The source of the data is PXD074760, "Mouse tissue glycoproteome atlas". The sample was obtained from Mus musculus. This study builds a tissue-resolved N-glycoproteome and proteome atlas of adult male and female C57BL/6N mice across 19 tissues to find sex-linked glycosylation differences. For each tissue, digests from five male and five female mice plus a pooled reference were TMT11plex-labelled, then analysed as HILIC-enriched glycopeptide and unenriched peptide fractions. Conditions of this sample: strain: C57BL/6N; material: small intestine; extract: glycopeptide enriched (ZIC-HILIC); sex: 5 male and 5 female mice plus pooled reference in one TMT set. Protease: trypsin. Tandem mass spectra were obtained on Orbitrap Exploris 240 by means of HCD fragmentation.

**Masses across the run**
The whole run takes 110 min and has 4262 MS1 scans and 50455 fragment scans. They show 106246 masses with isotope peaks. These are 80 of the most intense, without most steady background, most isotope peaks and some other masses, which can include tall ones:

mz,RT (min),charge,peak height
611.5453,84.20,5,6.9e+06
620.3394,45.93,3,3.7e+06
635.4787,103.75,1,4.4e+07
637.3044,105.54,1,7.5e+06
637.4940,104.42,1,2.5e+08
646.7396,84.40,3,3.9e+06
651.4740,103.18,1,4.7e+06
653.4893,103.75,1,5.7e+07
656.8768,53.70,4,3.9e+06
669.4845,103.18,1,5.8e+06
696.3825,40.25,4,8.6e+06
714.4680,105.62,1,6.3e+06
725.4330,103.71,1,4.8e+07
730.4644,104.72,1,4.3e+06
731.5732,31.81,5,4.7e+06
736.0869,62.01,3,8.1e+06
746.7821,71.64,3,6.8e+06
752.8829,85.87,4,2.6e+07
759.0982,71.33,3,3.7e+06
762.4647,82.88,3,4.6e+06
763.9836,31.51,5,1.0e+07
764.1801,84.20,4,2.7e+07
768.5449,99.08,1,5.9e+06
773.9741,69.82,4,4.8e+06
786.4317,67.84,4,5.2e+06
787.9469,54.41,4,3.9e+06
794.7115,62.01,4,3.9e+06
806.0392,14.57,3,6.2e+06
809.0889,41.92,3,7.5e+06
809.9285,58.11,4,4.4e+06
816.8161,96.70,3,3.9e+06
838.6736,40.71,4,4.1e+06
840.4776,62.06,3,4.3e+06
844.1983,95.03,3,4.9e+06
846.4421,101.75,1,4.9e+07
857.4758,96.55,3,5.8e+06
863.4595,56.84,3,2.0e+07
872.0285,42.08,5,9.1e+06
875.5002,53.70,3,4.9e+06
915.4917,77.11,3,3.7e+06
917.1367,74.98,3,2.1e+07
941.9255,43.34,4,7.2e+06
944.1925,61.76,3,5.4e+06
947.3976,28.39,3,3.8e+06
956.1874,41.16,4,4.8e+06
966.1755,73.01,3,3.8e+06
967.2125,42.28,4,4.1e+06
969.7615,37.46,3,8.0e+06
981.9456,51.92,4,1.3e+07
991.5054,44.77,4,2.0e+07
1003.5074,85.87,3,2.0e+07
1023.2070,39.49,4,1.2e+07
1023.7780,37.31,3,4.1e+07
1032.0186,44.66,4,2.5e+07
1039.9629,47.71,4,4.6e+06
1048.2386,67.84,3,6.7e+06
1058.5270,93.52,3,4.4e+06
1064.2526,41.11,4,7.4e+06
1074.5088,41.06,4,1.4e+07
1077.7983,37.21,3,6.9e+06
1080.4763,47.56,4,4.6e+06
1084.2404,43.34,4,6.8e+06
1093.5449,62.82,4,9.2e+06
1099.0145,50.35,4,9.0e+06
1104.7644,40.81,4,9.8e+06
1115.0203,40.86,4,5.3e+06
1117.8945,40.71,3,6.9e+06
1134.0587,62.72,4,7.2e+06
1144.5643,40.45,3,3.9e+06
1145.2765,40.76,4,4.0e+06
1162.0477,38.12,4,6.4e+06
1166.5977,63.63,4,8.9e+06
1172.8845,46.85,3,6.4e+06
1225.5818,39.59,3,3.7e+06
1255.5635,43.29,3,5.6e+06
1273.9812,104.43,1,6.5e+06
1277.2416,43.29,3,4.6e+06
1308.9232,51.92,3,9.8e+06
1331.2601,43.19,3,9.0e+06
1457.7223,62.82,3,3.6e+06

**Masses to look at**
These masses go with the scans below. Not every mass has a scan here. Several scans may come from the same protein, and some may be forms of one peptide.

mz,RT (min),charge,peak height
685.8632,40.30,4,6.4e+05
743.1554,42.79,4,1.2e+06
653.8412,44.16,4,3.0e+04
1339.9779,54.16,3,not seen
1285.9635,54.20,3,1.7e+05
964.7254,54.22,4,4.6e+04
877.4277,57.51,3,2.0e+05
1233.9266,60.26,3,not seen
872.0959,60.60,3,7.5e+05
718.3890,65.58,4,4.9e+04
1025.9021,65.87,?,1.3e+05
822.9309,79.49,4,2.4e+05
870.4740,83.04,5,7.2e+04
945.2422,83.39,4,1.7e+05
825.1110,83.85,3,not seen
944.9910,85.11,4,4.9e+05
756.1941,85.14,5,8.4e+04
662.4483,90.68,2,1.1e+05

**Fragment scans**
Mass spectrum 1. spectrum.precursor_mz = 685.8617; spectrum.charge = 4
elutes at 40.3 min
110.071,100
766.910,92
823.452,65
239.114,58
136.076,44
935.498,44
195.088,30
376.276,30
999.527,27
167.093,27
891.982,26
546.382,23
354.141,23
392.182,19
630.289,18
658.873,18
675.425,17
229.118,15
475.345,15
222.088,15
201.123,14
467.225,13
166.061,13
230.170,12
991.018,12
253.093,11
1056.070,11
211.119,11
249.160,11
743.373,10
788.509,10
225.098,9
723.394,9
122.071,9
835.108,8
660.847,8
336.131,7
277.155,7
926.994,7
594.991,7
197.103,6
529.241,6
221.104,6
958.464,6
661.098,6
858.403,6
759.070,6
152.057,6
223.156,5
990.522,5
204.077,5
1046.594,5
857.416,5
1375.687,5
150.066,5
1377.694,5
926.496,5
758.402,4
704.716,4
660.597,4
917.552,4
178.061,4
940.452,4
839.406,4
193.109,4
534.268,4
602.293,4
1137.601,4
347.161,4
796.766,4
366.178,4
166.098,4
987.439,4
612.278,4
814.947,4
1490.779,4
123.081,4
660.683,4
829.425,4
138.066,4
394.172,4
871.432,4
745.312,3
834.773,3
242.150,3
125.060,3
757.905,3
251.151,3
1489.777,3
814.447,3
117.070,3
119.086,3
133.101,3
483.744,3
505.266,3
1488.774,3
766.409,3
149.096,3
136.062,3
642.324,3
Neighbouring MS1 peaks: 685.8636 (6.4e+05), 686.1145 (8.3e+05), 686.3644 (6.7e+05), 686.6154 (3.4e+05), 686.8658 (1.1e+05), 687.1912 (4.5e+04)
Fragment annotation:
* 376.276 = y1 +K[TMT6plex]
* 475.345 = y2 +V
* 546.382 = y3 +A
* 675.425 = y4 +E
* 788.509 = y5 +I
* 917.552 = y6 +E
* 1046.594 = y7 +E
* 658.873 = y9++ +NR
* 723.394 = y10++ +E
* 766.910 = y11++ +S
* 823.452 = y12++ +I
* 891.982 = y13++ +H
* 594.991 = y13+++
* 935.498 = y14++ +S
* 999.527 = y15++ +Q
* 1056.070 = y16++ +I
* 1137.601 = y17++ +Y
* 834.773 = y19+++ +DL
* 660.597 = y20++++ +H
* 239.114 = b2 +TH
* 354.141 = b3 +D
* 467.225 = b4 +L
* 630.289 = b5 +Y
* 743.373 = b6 +I
* 871.432 = b7 +Q
* 958.464 = b8 +S
* 757.905 = y11-H2O++
* 758.402 = y11-NH3++
* 814.447 = y12-H2O++
* 814.947 = y12-NH3++
* 926.496 = y14-H2O++
* 926.994 = y14-NH3++
* 990.522 = y15-H2O++
* 991.018 = y15-NH3++
* 221.104 = b2-H2O
* 336.131 = b3-H2O
* 612.278 = b5-H2O
* 940.452 = b8-H2O
* 839.406 = b14-NH3++
* 211.119 = a2
* 602.293 = a5
* 197.103 = internal SH-CO
* 201.123 = internal IS
* 223.156 = internal HI-CO
* 225.098 = internal SH
* 229.118 = internal DL
* 242.150 = internal IQ
* 249.160 = internal LY-CO
* 251.151 = internal HI
* 253.093 = internal HD
* 277.155 = internal LY
* 366.178 = internal HDL
* 392.182 = internal DLY
* 505.266 = internal DLYI
* 529.241 = internal HDLY
* 110.071 = immonium H
* 136.076 = immonium Y
* 230.170 = cleaved tag
* 660.847 = y20++++ isotope
* 661.098 = y20++++ 2nd isotope
* 835.108 = y19+++ isotope
Top candidate: THDLYIQSHISENREEIEAVK[TMT6plex] [high, 99%]
From: Guanine deaminase (Gda, Q9R111)

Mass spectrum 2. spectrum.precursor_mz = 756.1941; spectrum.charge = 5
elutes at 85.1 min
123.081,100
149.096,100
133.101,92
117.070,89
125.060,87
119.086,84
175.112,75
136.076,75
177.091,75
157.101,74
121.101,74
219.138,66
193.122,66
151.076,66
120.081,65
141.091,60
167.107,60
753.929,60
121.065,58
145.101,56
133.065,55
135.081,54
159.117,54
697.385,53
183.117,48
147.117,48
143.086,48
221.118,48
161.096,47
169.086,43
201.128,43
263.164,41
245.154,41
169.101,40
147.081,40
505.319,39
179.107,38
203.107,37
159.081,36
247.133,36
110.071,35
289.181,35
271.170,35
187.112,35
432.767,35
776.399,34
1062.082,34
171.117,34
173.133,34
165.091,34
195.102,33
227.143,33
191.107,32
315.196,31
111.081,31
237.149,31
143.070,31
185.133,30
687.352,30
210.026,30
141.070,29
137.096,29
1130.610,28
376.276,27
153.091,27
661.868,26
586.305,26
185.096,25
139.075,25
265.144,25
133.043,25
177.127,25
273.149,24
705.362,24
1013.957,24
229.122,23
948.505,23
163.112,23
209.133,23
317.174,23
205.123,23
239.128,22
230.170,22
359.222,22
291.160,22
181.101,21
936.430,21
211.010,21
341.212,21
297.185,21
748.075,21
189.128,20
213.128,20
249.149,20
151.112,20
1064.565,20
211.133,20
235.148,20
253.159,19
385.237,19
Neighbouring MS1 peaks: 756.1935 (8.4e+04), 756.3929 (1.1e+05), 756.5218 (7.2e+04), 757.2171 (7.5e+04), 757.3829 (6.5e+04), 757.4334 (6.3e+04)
Fragment annotation:
* 432.767 = y5++
* 661.868 = y9++
* 697.385 = y10++ +A
* 753.929 = y11++ +L
* 1062.082 = y17++
* 1130.610 = y18++ +H
* 705.362 = b5
* 776.399 = b6 +A
* 936.430 = b7 +C[Carbamidomethyl]
* 586.305 = b4-H2O
* 687.352 = b5-H2O
* 1013.957 = b17-H2O++
* 110.071 = immonium H
* 120.081 = immonium F
* 133.043 = immonium C(cam)
* 136.076 = immonium Y
* 230.170 = cleaved tag
Top candidate: [TMT6plex]-N[Deamidated]GTTTAC[Carbamidomethyl]YFGTIHTDSSLILAEITDK[TMT6plex]FGQR [fairly high, 85%]
From: Guanine deaminase (Gda, Q9R111)

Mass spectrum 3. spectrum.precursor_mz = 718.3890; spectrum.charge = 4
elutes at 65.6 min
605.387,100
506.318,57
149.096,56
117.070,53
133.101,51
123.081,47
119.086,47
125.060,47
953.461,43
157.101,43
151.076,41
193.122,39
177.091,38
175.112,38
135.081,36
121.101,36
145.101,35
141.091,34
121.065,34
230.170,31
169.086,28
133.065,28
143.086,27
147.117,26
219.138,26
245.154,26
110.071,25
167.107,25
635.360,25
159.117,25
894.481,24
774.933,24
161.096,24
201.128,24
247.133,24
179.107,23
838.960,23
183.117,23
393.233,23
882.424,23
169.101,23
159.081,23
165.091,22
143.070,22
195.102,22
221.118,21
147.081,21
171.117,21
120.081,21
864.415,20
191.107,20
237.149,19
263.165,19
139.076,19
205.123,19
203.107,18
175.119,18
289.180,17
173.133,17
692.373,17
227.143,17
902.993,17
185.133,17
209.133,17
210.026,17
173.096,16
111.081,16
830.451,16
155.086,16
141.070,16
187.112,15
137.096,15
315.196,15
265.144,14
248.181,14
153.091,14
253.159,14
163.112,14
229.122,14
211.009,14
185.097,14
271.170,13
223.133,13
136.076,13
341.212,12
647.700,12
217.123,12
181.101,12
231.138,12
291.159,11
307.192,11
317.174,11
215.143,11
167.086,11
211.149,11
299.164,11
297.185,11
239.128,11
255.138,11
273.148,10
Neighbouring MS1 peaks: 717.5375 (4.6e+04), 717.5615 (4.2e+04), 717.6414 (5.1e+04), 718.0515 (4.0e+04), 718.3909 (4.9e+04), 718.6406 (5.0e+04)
Fragment annotation:
* 175.119 = y1 +R
* 692.373 = y6
* 774.933 = y12++
* 838.960 = y13++ +Q
* 902.993 = y14++ +Q
* 393.233 = b1 +[TMT6plex]-Y
* 506.318 = b2 +L
* 635.360 = b3 +E
* 882.424 = b5 +C[Carbamidomethyl]S
* 953.461 = b6 +A
* 229.122 = y4-NH3++
* 830.451 = y13-NH3++
* 894.481 = y14-NH3++
* 864.415 = b5-H2O
* 120.081 = immonium F
* 136.076 = immonium Y
* 230.170 = cleaved tag
Top candidate: [TMT6plex]-YLEC[Carbamidomethyl]SALQQDGVK[TMT6plex]EVFAEAVR [high, 99%]
From: Rho-related GTP-binding protein RhoG (Rhog, P84096)

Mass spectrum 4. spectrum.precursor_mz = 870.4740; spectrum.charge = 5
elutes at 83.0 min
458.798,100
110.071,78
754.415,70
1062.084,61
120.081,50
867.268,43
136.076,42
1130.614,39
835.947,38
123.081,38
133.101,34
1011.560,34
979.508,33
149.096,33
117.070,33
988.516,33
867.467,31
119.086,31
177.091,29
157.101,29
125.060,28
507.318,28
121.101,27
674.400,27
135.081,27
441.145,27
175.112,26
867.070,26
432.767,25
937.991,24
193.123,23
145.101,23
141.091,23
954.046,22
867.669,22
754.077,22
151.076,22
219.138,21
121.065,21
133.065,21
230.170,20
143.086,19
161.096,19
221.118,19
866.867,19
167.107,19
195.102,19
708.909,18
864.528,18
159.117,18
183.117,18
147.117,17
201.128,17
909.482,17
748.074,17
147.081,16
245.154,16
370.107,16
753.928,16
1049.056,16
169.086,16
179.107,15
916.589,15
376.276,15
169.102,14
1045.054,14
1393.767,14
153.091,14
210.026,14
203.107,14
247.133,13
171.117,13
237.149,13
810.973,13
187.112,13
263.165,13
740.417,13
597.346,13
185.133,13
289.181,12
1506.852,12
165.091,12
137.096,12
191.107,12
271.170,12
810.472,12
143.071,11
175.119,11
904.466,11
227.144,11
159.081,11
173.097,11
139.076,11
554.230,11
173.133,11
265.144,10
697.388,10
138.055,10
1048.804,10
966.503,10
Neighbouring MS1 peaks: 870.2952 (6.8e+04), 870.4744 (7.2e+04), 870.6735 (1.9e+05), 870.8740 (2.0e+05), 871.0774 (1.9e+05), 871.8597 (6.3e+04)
Against scan 2, the neutral mass is about 571.40 Da heavier. Shared peaks include scan 2's y5++, y10++, y11++, y17++ and y18++.
Fragment annotation:
* 175.119 = y1 +R
* 864.528 = y5
* 432.767 = y5++
* 597.346 = y8++ +ITD
* 1393.767 = y10 +AE
* 697.388 = y10++
* 1506.852 = y11 +L
* 753.928 = y11++
* 810.472 = y12++ +I
* 954.046 = y15++ +SSL
* 1011.560 = y16++ +D
* 1062.084 = y17++ +T
* 1130.614 = y18++ +H
* 754.077 = y18+++
* 916.589 = b4
* 458.798 = b4++
* 674.400 = b9++
* 754.415 = b10++ +C[Carbamidomethyl]
* 835.947 = b11++ +Y
* 909.482 = b12++ +F
* 937.991 = b13++ +G
* 988.516 = b14++ +T
* 1045.054 = b15++ +I
* 979.508 = b14-H2O++
* 866.867 = precursor-H2O^5
* 867.070 = precursor-NH3^5
* 110.071 = immonium H
* 120.081 = immonium F
* 136.076 = immonium Y
* 230.170 = cleaved tag
* 810.973 = y12++ isotope
* 867.268 = precursor-NH3^5 isotope
* 867.467 = precursor-NH3^5 2nd isotope
* 867.669 = precursor-NH3^5 3rd isotope
Top candidate: [TMT6plex]-TLK[TMT6plex]N[Deamidated]GTTTAC[Carbamidomethyl]YFGTIHTDSSLILAEITDK[TMT6plex]FGQR [high, 98%]
From: Guanine deaminase (Gda, Q9R111)

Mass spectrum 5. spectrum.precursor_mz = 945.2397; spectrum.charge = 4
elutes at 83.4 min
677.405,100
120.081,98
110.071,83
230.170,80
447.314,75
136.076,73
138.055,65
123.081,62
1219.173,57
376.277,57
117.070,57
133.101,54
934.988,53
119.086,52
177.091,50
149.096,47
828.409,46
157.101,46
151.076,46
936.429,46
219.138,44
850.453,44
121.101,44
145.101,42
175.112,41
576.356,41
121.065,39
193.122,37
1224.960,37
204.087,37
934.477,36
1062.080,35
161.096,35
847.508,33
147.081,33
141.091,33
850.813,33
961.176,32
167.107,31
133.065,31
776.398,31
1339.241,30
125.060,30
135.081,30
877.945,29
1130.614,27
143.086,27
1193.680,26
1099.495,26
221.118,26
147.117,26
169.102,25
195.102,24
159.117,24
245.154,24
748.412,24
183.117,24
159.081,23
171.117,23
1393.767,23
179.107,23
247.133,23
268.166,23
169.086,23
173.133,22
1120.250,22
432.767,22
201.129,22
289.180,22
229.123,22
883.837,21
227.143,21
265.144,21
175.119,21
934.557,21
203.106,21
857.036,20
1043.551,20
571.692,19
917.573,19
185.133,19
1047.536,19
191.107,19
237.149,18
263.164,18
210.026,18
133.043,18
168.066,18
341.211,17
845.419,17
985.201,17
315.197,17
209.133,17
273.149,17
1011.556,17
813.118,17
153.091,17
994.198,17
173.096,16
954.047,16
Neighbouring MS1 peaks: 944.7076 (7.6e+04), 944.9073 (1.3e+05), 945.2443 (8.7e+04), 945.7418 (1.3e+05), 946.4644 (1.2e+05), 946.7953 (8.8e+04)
Fragment annotation:
* 175.119 = y1 +R
* 432.767 = y5++
* 1193.680 = y8 +ITD
* 1393.767 = y10 +AE
* 954.047 = y15++
* 1011.556 = y16++ +D
* 1062.080 = y17++ +T
* 1130.614 = y18++ +H
* 776.398 = b6
* 936.429 = b7 +C[Carbamidomethyl]
* 1099.495 = b8 +Y
* 110.071 = immonium H
* 120.081 = immonium F
* 133.043 = immonium C(cam)
* 136.076 = immonium Y
* 230.170 = cleaved tag
Top candidate: [TMT6plex]-N[Deamidated]GTTTAC[Carbamidomethyl]YFGTIHTDSSLILAEITDK[TMT6plex]FGQR selected as M+1 [medium, 65%]
From: Guanine deaminase (Gda, Q9R111), if the peptide is right

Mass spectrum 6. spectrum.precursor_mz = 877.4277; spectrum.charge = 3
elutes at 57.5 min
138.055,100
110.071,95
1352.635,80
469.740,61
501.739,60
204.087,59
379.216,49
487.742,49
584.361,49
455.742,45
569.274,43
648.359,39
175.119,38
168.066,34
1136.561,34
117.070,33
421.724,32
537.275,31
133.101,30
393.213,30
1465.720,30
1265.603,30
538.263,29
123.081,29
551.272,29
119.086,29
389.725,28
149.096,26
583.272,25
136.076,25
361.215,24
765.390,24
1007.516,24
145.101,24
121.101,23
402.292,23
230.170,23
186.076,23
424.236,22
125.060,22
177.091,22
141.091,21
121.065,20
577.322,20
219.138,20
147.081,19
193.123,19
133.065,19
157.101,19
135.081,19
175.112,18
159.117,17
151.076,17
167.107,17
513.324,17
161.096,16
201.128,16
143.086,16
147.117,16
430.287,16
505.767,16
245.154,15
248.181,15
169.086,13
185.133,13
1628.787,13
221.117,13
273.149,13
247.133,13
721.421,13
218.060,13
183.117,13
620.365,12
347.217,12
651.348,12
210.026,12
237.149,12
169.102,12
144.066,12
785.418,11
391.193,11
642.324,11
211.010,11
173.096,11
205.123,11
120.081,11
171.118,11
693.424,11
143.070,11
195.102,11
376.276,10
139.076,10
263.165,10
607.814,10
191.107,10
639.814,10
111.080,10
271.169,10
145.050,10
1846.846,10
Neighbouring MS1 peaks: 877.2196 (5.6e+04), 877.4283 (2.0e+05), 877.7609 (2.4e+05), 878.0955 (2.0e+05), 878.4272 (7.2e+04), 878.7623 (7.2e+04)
Fragment annotation:
* 175.119 = y1 +R
* 391.193 = y3 +SE
* 538.263 = y4 +F
* 651.348 = y5 +I
* 765.390 = y6 +N
* 1007.516 = y8 +EL
* 1136.561 = y9 +E
* 1265.603 = y10 +E
* 1352.635 = y11 +S
* 1465.720 = y12 +L
* 1628.787 = y13 +Y
* 430.287 = b2 +[TMT6plex]-TV
* 577.322 = b3 +M[Oxidation]
* 648.359 = b4 +A
* 785.418 = b5 +H
* 393.213 = b5++
* 421.724 = b6++ +G
* 501.739 = b7++ +C[Carbamidomethyl]
* 583.272 = b8++ +Y
* 639.814 = b9++ +L
* 513.324 = b3-CH4SO
* 584.361 = b4-CH4SO
* 721.421 = b5-CH4SO
* 402.292 = a2
* 620.365 = a4
* 110.071 = immonium H
* 120.081 = immonium F
* 136.076 = immonium Y
* 230.170 = cleaved tag
Top candidate: [TMT6plex]-TVM[Oxidation]AHGC[Carbamidomethyl]YLSEEELNIFSER [high, 99%]
From: Guanine deaminase (Gda, Q9R111)

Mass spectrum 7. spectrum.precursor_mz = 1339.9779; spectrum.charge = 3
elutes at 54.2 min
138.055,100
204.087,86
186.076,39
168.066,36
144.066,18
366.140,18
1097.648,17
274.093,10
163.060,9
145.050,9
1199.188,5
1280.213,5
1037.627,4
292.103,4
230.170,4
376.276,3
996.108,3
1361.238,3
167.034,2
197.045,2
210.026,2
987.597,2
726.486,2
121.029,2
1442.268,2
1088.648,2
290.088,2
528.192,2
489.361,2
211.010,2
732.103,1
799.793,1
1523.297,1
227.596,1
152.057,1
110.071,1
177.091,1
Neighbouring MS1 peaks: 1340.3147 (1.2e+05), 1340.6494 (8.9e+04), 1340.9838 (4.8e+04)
Fragment annotation:
* 376.276 = y1 +K[TMT6plex]
* 489.361 = y2 +L
* 726.486 = b4
* 1037.627 = y7-NH3
* 138.055 = HexNAc fragment
* 144.066 = HexNAc fragment
* 168.066 = HexNAc-2H2O
* 186.076 = HexNAc-H2O
* 204.087 = HexNAc
* 366.140 = HexHexNAc
* 528.192 = Hex2HexNAc
* 732.103 = Y1+++
* 799.793 = Y2+++
* 996.108 = Y0++
* 1097.648 = Y1++
* 1199.188 = Y2++
* 1280.213 = Y3++
* 1361.238 = Y4++
* 1442.268 = Y5++
* 230.170 = cleaved tag
Top candidate: [TMT6plex]-RNILPNITTSYLK[TMT6plex] plus an N-glycan near 2027 Da; its composition is open [fairly high, 90%]
From: P2X purinoceptor 4 (P2rx4, Q9JJX6)

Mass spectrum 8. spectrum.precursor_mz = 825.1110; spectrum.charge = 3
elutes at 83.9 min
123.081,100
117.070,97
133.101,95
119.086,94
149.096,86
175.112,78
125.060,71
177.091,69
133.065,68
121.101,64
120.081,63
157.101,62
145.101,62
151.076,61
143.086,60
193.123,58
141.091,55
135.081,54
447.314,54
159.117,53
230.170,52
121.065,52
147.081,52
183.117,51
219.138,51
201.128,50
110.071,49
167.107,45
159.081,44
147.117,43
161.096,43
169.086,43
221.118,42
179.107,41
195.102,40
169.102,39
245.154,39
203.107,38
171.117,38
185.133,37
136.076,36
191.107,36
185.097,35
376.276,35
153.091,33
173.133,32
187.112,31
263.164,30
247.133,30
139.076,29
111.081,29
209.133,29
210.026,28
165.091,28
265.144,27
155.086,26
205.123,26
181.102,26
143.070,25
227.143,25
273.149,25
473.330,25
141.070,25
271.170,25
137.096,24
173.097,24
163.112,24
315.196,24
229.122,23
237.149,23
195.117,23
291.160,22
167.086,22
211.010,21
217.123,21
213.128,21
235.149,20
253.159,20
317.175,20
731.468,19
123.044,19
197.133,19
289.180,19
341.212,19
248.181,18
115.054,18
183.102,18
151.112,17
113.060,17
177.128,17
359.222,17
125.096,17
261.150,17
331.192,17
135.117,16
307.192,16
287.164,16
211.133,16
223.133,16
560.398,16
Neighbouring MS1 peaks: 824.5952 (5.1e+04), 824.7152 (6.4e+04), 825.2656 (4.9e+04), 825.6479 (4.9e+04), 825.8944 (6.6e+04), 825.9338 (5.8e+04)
Fragment annotation: -
Top candidate: no peptide assigned

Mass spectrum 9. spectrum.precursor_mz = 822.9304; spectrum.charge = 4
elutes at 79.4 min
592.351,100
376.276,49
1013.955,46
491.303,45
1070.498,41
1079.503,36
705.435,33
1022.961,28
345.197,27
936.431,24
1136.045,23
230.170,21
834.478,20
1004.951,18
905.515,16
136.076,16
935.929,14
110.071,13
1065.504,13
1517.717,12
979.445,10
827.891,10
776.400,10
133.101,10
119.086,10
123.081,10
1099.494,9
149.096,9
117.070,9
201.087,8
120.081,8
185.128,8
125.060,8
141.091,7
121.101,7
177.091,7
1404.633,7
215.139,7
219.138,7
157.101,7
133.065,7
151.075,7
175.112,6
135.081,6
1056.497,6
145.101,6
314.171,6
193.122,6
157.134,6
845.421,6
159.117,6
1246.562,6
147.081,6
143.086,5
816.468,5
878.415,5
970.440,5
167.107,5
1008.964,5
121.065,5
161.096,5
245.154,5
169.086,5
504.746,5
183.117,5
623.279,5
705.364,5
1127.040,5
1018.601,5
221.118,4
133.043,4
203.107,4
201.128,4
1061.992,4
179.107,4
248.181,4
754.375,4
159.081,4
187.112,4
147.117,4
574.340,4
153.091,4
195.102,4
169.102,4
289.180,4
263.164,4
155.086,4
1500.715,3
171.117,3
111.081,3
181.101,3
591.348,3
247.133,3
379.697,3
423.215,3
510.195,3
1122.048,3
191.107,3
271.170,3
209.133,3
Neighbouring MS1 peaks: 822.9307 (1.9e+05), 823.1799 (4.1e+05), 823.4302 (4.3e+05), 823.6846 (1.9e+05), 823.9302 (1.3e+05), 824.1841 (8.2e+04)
Against scan 2, this peptide measures about 488.24 Da lighter. The peaks in common include that scan's b5, b6 and b7.
Fragment annotation:
* 376.276 = y1 +K[TMT6plex]
* 491.303 = y2 +D
* 592.351 = y3 +T
* 705.435 = y4 +I
* 834.478 = y5 +E
* 905.515 = y6 +A
* 1018.601 = y7 +L
* 345.197 = b1 +[TMT6plex]-N[Deamidated]
* 705.364 = b5
* 776.400 = b6 +A
* 936.431 = b7 +C[Carbamidomethyl]
* 1099.494 = b8 +Y
* 1246.562 = b9 +F
* 1404.633 = b11 +GT
* 1517.717 = b12 +I
* 827.891 = b13++ +H
* 878.415 = b14++ +T
* 935.929 = b15++ +D
* 979.445 = b16++ +S
* 1022.961 = b17++ +S
* 1079.503 = b18++ +L
* 1136.045 = b19++ +I
* 574.340 = y3-H2O
* 816.468 = y5-H2O
* 970.440 = b16-H2O++
* 1013.955 = b17-H2O++
* 1070.498 = b18-H2O++
* 1127.040 = b19-H2O++
* 157.134 = internal LA-CO
* 185.128 = internal LA
* 201.087 = internal AE
* 215.139 = internal TI
* 314.171 = internal LAE
* 110.071 = immonium H
* 120.081 = immonium F
* 133.043 = immonium C(cam)
* 136.076 = immonium Y
* 230.170 = cleaved tag
Top candidate: [TMT6plex]-N[Deamidated]GTTTAC[Carbamidomethyl]YFGTIHTDSSLILAEITDK[TMT6plex] [high, 99%]
From: Guanine deaminase (Gda, Q9R111)

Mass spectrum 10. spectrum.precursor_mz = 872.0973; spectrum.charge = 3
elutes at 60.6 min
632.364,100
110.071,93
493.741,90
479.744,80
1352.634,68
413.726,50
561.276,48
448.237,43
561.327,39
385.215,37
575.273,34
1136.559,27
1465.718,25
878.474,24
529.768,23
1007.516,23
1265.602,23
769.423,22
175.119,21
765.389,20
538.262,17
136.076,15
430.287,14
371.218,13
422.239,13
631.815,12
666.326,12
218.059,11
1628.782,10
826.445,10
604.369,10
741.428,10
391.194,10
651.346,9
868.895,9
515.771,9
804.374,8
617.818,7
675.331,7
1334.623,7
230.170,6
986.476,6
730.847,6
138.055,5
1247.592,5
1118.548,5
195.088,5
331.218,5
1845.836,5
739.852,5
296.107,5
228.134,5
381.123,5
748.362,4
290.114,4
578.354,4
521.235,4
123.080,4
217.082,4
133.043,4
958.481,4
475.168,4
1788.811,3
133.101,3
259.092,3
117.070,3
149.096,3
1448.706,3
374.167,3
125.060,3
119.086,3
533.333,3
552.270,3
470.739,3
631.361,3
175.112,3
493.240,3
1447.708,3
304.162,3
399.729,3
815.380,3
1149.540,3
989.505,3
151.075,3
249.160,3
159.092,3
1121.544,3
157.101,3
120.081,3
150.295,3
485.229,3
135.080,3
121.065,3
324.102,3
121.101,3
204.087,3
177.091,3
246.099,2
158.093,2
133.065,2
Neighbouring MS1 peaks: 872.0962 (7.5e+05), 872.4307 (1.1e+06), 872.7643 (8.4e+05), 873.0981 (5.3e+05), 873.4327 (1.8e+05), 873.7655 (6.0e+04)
Compared with scan 6, this peptide measures about 15.99 Da lighter. The peaks in common include that scan's y5, y6, y8, y9, y10, y11, y12 and y13. Moved by the same mass, divided by the ion's charge: scan 6's b3 to 561.327, b4 to 632.364, b5 to 769.423, b5++ to 385.215, b6++ to 413.726.
Fragment annotation:
* 175.119 = y1 +R
* 304.162 = y2 +E
* 391.194 = y3 +S
* 538.262 = y4 +F
* 651.346 = y5 +I
* 765.389 = y6 +N
* 878.474 = y7 +L
* 1007.516 = y8 +E
* 1136.559 = y9 +E
* 1265.602 = y10 +E
* 1352.634 = y11 +S
* 1465.718 = y12 +L
* 1628.782 = y13 +Y
* 1788.811 = y14 +C[Carbamidomethyl]
* 1845.836 = y15 +G
* 331.218 = b1 +[TMT6plex]-T
* 430.287 = b2 +V
* 561.327 = b3 +M
* 632.364 = b4 +A
* 769.423 = b5 +H
* 385.215 = b5++
* 826.445 = b6 +G
* 413.726 = b6++
* 986.476 = b7 +C[Carbamidomethyl]
* 493.741 = b7++
* 1149.540 = b8 +Y
* 575.273 = b8++
* 631.815 = b9++ +L
* 675.331 = b10++ +S
* 739.852 = b11++ +E
* 804.374 = b12++ +E
* 868.895 = b13++ +E
* 158.093 = y1-NH3
* 374.167 = y3-NH3
* 521.235 = y4-NH3
* 748.362 = y6-NH3
* 989.505 = y8-H2O
* 1118.548 = y9-H2O
* 1247.592 = y10-H2O
* 1334.623 = y11-H2O
* 1447.708 = y12-H2O
* 666.326 = b10-H2O++
* 730.847 = b11-H2O++
* 533.333 = a3
* 604.369 = a4
* 741.428 = a5
* 958.481 = a7
* 1121.544 = a8
* 195.088 = internal HG
* 217.082 = internal SE
* 218.059 = internal GC[Carbamidomethyl]
* 228.134 = internal LN
* 259.092 = internal EE
* 296.107 = internal C[Carbamidomethyl]Y-CO
* 324.102 = internal C[Carbamidomethyl]Y
* 381.123 = internal GC[Carbamidomethyl]Y
* 475.168 = internal SEEE
* 110.071 = immonium H
* 120.081 = immonium F
* 133.043 = immonium C(cam)
* 136.076 = immonium Y
* 230.170 = cleaved tag
* 1448.706 = y12-H2O isotope
Top candidate: [TMT6plex]-TVMAHGC[Carbamidomethyl]YLSEEELNIFSER [high, 99%]
From: Guanine deaminase (Gda, Q9R111)

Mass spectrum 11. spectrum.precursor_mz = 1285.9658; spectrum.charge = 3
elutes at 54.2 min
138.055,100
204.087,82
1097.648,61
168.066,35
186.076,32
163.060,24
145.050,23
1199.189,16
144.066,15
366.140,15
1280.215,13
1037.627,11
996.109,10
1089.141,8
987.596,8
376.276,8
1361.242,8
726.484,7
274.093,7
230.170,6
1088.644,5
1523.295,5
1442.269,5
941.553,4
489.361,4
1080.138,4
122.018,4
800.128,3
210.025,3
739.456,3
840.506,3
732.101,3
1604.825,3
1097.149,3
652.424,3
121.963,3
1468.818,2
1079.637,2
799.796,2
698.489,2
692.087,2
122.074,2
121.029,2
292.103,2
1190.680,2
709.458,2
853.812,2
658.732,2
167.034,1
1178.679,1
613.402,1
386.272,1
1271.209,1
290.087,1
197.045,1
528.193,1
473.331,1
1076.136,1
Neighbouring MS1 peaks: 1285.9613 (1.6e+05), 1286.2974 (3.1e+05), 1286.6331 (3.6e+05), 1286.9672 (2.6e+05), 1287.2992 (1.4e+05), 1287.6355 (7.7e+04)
Fragment annotation:
* 376.276 = y1 +K[TMT6plex]
* 489.361 = y2 +L
* 652.424 = y3 +Y
* 739.456 = y4 +S
* 840.506 = y5 +T
* 941.553 = y6 +T
* 386.272 = b1 +[TMT6plex]-R
* 613.402 = b3 +NI
* 726.484 = b4 +L
* 709.458 = b4-NH3
* 698.489 = a4
* 138.055 = HexNAc fragment
* 144.066 = HexNAc fragment
* 168.066 = HexNAc-2H2O
* 186.076 = HexNAc-H2O
* 204.087 = HexNAc
* 366.140 = HexHexNAc
* 528.193 = Hex2HexNAc
* 732.101 = Y1+++
* 799.796 = Y2+++
* 853.812 = Y3+++
* 996.109 = Y0++
* 1097.648 = Y1++
* 1199.189 = Y2++
* 1280.215 = Y3++
* 1361.242 = Y4++
* 1442.269 = Y5++
* 230.170 = cleaved tag
* 800.128 = Y2+++ isotope
Top candidate: [TMT6plex]-RNILPNITTSYLK[TMT6plex] with an N-glycan of about 1865 Da, composition not settled [fairly high, 90%]
From: P2X purinoceptor 4 (P2rx4, Q9JJX6)

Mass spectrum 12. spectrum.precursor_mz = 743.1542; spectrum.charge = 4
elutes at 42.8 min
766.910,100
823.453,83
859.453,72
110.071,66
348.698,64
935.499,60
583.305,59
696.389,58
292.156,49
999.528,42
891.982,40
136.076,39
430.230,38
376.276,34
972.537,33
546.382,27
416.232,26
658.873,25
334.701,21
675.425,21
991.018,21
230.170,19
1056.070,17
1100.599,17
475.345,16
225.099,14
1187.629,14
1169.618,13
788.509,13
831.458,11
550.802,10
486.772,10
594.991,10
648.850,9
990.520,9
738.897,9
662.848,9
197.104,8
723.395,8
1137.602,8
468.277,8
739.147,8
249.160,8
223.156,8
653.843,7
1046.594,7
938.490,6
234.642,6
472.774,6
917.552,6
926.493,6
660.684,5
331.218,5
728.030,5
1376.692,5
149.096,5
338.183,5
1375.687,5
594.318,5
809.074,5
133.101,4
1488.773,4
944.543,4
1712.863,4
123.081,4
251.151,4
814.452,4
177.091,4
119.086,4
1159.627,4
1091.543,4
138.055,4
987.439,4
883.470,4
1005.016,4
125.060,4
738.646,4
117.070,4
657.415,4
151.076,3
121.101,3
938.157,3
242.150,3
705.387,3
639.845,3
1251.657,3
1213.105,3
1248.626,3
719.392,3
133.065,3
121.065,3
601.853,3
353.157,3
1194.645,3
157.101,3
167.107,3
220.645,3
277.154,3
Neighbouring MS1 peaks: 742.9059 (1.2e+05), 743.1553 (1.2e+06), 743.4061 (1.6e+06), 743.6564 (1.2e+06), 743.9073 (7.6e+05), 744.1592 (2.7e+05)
Against scan 1, this peptide measures about 229.17 Da heavier. Shared peaks include scan 1's y11++, y12++, y13++, y13+++, y14++, y15++, y16++ and y17++. Moved by the same mass: that scan's b2 to 468.277, b3 to 583.305, b4 to 696.389, b5 to 859.453, b6 to 972.537.
Fragment annotation:
* 376.276 = y1 +K[TMT6plex]
* 475.345 = y2 +V
* 546.382 = y3 +A
* 675.425 = y4 +E
* 788.509 = y5 +I
* 917.552 = y6 +E
* 1046.594 = y7 +E
* 601.853 = y8++ +R
* 658.873 = y9++ +N
* 723.395 = y10++ +E
* 766.910 = y11++ +S
* 823.453 = y12++ +I
* 891.982 = y13++ +H
* 594.991 = y13+++
* 935.499 = y14++ +S
* 999.528 = y15++ +Q
* 1056.070 = y16++ +I
* 1137.602 = y17++ +Y
* 1251.657 = y19++ +DL
* 331.218 = b1 +[TMT6plex]-T
* 468.277 = b2 +H
* 234.642 = b2++
* 583.305 = b3 +D
* 292.156 = b3++
* 696.389 = b4 +L
* 348.698 = b4++
* 859.453 = b5 +Y
* 430.230 = b5++
* 972.537 = b6 +I
* 486.772 = b6++
* 1100.599 = b7 +Q
* 550.802 = b7++
* 1187.629 = b8 +S
* 594.318 = b8++
* 662.848 = b9++ +H
* 719.392 = b10++ +I
* 1091.543 = b16++
* 728.030 = b16+++
* 657.415 = y4-H2O
* 814.452 = y12-H2O++
* 883.470 = y13-NH3++
* 926.493 = y14-H2O++
* 990.520 = y15-H2O++
* 991.018 = y15-NH3++
* 1169.618 = b8-H2O
* 653.843 = b9-H2O++
* 831.458 = a5
* 944.543 = a6
* 1159.627 = a8
* 738.646 = precursor-H2O++++
* 738.897 = precursor-NH3++++
* 197.104 = internal SH-CO
* 223.156 = internal HI-CO
* 225.099 = internal SH
* 242.150 = internal IQ
* 249.160 = internal LY-CO
* 251.151 = internal HI
* 277.154 = internal LY
* 338.183 = internal SHI
* 353.157 = internal QSH
* 110.071 = immonium H
* 136.076 = immonium Y
* 230.170 = cleaved tag
* 739.147 = precursor-NH3++++ isotope
Top candidate: [TMT6plex]-THDLYIQSHISENREEIEAVK[TMT6plex] [high, 99%]
From: Guanine deaminase (Gda, Q9R111)

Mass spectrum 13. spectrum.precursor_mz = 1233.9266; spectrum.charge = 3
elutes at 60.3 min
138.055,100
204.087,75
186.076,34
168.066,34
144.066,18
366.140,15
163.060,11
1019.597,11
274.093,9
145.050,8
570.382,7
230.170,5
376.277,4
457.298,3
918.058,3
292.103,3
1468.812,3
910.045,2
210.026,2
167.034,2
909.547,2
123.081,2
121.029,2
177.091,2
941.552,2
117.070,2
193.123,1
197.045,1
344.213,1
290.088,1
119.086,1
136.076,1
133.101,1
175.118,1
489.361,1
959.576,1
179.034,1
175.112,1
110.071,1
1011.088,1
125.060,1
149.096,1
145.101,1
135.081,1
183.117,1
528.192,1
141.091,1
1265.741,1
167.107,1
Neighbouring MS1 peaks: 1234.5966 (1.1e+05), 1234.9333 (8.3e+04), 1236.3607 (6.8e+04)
Fragment annotation:
* 376.277 = y1 +K[TMT6plex]
* 489.361 = y2 +L
* 941.552 = y6
* 1265.741 = y9 +PNI
* 344.213 = b1 +[TMT6plex]-N
* 457.298 = b2 +I
* 570.382 = b3 +L
* 138.055 = HexNAc fragment
* 144.066 = HexNAc fragment
* 168.066 = HexNAc-2H2O
* 186.076 = HexNAc-H2O
* 204.087 = HexNAc
* 366.140 = HexHexNAc
* 528.192 = Hex2HexNAc
* 918.058 = Y0++
* 1019.597 = Y1++
* 136.076 = immonium Y
* 230.170 = cleaved tag
Top candidate: [TMT6plex]-NILPNITTSYLK[TMT6plex] carrying about 1865 Da of N-glycan of unsettled composition [fairly high, 90%]
From: P2X purinoceptor 4 (P2rx4, Q9JJX6)

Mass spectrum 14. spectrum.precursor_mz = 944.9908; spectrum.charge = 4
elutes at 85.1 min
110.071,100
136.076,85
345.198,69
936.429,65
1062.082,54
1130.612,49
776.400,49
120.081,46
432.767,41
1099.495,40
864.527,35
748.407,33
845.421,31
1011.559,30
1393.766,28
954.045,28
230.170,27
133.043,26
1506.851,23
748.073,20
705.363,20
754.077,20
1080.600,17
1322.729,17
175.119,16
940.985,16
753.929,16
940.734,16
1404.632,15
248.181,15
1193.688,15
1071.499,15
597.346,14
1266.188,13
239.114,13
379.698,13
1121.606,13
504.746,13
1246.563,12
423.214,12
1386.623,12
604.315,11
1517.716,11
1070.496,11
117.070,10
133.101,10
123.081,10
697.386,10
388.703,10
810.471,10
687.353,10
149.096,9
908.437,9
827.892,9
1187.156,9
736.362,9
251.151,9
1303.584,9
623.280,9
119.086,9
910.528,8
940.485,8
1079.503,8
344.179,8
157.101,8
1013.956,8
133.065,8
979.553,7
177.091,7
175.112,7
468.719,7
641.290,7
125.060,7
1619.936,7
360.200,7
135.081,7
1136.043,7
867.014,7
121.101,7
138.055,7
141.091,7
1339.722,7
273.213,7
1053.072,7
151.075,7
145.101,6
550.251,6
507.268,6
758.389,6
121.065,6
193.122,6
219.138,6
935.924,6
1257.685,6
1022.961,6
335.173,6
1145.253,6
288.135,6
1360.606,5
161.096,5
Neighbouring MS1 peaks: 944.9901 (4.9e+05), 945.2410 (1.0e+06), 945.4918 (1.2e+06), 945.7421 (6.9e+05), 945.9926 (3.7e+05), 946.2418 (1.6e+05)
Same neutral mass as scan 2, at another charge and at about the same time. Shared peaks include scan 2's b5, b6, b7, y5++, y10++, y11++, y17++ and y18++.
Fragment annotation:
* 175.119 = y1 +R
* 360.200 = y3 +GQ
* 507.268 = y4 +F
* 864.527 = y5 +K[TMT6plex]
* 432.767 = y5++
* 979.553 = y6 +D
* 1080.600 = y7 +T
* 1193.688 = y8 +I
* 597.346 = y8++
* 1322.729 = y9 +E
* 1393.766 = y10 +A
* 697.386 = y10++
* 1506.851 = y11 +L
* 753.929 = y11++
* 1619.936 = y12 +I
* 810.471 = y12++
* 867.014 = y13++ +L
* 910.528 = y14++ +S
* 954.045 = y15++ +S
* 1011.559 = y16++ +D
* 1062.082 = y17++ +T
* 1130.612 = y18++ +H
* 754.077 = y18+++
* 1187.156 = y19++ +I
* 1266.188 = y21++ +GT
* 1339.722 = y22++ +F
* 345.198 = b1 +[TMT6plex]-N[Deamidated]
* 604.315 = b4 +GTT
* 705.363 = b5 +T
* 776.400 = b6 +A
* 936.429 = b7 +C[Carbamidomethyl]
* 1099.495 = b8 +Y
* 1246.563 = b9 +F
* 1303.584 = b10 +G
* 1404.632 = b11 +T
* 1517.716 = b12 +I
* 827.892 = b13++ +H
* 935.924 = b15++ +TD
* 1022.961 = b17++ +SS
* 1079.503 = b18++ +L
* 1136.043 = b19++ +I
* 1053.072 = y17-H2O++
* 1121.606 = y18-H2O++
* 1257.685 = y21-NH3++
* 687.353 = b5-H2O
* 758.389 = b6-H2O
* 1386.623 = b11-H2O
* 1013.956 = b17-H2O++
* 1070.496 = b18-H2O++
* 748.407 = a6
* 908.437 = a7
* 1071.499 = a8
* 940.485 = precursor-H2O++++
* 940.734 = precursor-NH3++++
* 239.114 = internal HT
* 251.151 = internal IH
* 344.179 = internal EIT
* 110.071 = immonium H
* 120.081 = immonium F
* 133.043 = immonium C(cam)
* 136.076 = immonium Y
* 230.170 = cleaved tag
* 940.985 = precursor-NH3++++ isotope
Top candidate: [TMT6plex]-N[Deamidated]GTTTAC[Carbamidomethyl]YFGTIHTDSSLILAEITDK[TMT6plex]FGQR [high, 99%]
From: Guanine deaminase (Gda, Q9R111)

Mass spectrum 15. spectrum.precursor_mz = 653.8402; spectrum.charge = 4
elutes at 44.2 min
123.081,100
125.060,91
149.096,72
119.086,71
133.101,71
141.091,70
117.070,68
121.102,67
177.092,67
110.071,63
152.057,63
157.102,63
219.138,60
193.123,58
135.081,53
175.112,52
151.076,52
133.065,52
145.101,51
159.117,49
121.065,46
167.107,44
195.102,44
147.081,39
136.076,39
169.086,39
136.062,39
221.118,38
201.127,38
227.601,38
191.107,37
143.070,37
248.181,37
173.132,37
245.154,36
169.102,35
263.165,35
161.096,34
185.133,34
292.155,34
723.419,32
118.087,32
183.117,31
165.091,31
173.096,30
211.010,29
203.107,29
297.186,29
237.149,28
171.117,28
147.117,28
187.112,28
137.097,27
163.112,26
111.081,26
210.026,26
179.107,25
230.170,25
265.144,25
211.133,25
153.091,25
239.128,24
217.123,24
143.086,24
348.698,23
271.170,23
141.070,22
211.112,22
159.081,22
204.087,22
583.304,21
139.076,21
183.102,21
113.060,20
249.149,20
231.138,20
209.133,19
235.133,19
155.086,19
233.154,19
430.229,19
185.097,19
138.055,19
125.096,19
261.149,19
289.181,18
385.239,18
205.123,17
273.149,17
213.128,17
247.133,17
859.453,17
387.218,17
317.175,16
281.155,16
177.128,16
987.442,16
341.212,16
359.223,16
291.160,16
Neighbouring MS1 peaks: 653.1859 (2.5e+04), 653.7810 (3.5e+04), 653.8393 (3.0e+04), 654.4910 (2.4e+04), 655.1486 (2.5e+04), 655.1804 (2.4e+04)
Fragment annotation: -
Top candidate: unidentified

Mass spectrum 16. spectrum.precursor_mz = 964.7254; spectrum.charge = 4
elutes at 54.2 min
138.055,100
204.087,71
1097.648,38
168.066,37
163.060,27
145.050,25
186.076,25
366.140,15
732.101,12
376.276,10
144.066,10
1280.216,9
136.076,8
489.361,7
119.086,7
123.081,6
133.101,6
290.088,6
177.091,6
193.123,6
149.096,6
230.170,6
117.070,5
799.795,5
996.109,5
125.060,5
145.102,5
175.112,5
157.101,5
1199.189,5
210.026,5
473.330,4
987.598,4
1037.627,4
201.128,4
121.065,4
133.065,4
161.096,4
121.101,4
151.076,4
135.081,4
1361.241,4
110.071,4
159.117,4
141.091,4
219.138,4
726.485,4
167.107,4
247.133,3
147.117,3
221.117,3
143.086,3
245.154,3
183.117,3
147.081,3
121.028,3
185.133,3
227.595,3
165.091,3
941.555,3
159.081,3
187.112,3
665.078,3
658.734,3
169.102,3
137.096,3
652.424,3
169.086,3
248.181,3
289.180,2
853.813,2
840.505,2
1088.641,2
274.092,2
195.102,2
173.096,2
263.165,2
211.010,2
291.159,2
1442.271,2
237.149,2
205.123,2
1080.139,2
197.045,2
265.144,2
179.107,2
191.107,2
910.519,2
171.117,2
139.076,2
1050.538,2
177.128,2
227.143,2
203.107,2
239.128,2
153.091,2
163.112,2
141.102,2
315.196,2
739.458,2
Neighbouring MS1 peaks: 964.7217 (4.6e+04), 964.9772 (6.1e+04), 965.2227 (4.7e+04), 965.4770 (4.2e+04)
Fragment annotation:
* 376.276 = y1 +K[TMT6plex]
* 489.361 = y2 +L
* 652.424 = y3 +Y
* 739.458 = y4 +S
* 840.505 = y5 +T
* 941.555 = y6 +T
* 726.485 = b4
* 138.055 = HexNAc fragment
* 144.066 = HexNAc fragment
* 168.066 = HexNAc-2H2O
* 186.076 = HexNAc-H2O
* 204.087 = HexNAc
* 366.140 = HexHexNAc
* 732.101 = Y1+++
* 799.795 = Y2+++
* 853.813 = Y3+++
* 996.109 = Y0++
* 1097.648 = Y1++
* 1199.189 = Y2++
* 1280.216 = Y3++
* 1361.241 = Y4++
* 1442.271 = Y5++
* 136.076 = immonium Y
* 230.170 = cleaved tag
Top candidate: [TMT6plex]-RNILPNITTSYLK[TMT6plex], glycosylated (about 1865 Da of glycan, composition uncertain) [fairly high, 90%]
From: P2X purinoceptor 4 (P2rx4, Q9JJX6)

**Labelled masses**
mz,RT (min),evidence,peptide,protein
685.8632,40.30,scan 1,THDLYIQSHISENREEIEAVK[TMT6plex],Gda
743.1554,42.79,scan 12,[TMT6plex]-THDLYIQSHISENREEIEAVK[TMT6plex],Gda
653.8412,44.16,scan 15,unassigned,-
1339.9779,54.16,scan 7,"[TMT6plex]-RNILPNITTSYLK[TMT6plex] with an N-glycan of about 2027 Da, composition not settled",P2rx4
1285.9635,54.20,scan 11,[TMT6plex]-RNILPNITTSYLK[TMT6plex] carrying about 1865 Da of N-glycan of unsettled composition,P2rx4
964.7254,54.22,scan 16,[TMT6plex]-RNILPNITTSYLK[TMT6plex] carrying about 1865 Da of N-glycan of unsettled composition,P2rx4
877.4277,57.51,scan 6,[TMT6plex]-TVM[Oxidation]AHGC[Carbamidomethyl]YLSEEELNIFSER,Gda
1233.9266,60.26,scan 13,[TMT6plex]-NILPNITTSYLK[TMT6plex] plus an N-glycan near 1865 Da; its composition is open,P2rx4
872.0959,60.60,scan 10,[TMT6plex]-TVMAHGC[Carbamidomethyl]YLSEEELNIFSER,Gda
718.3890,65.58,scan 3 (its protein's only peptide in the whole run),[TMT6plex]-YLEC[Carbamidomethyl]SALQQDGVK[TMT6plex]EVFAEAVR,Rhog (rests on one peptide)
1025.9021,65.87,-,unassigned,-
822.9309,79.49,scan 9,[TMT6plex]-N[Deamidated]GTTTAC[Carbamidomethyl]YFGTIHTDSSLILAEITDK[TMT6plex],Gda
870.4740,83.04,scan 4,[TMT6plex]-TLK[TMT6plex]N[Deamidated]GTTTAC[Carbamidomethyl]YFGTIHTDSSLILAEITDK[TMT6plex]FGQR,Gda
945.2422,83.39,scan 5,[TMT6plex]-N[Deamidated]GTTTAC[Carbamidomethyl]YFGTIHTDSSLILAEITDK[TMT6plex]FGQR selected as M+1 (uncertain),"Gda, if the peptide is right"
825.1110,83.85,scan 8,unassigned,-
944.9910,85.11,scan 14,[TMT6plex]-N[Deamidated]GTTTAC[Carbamidomethyl]YFGTIHTDSSLILAEITDK[TMT6plex]FGQR,Gda
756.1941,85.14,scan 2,[TMT6plex]-N[Deamidated]GTTTAC[Carbamidomethyl]YFGTIHTDSSLILAEITDK[TMT6plex]FGQR,Gda
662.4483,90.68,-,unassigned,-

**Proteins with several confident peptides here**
- Scans 1, 2, 4, 6, 9, 10, 12 and 14: 5 peptides of Guanine deaminase (Gda, Q9R111). These scans cover residues 131-163, 232-252 and 275-294 of its 454 residues. Scan 5 may belong here too.
- Scans 7, 11, 13 and 16: 2 peptides of P2X purinoceptor 4 (P2rx4, Q9JJX6). These scans cover residues 203-215 of its 388 residues.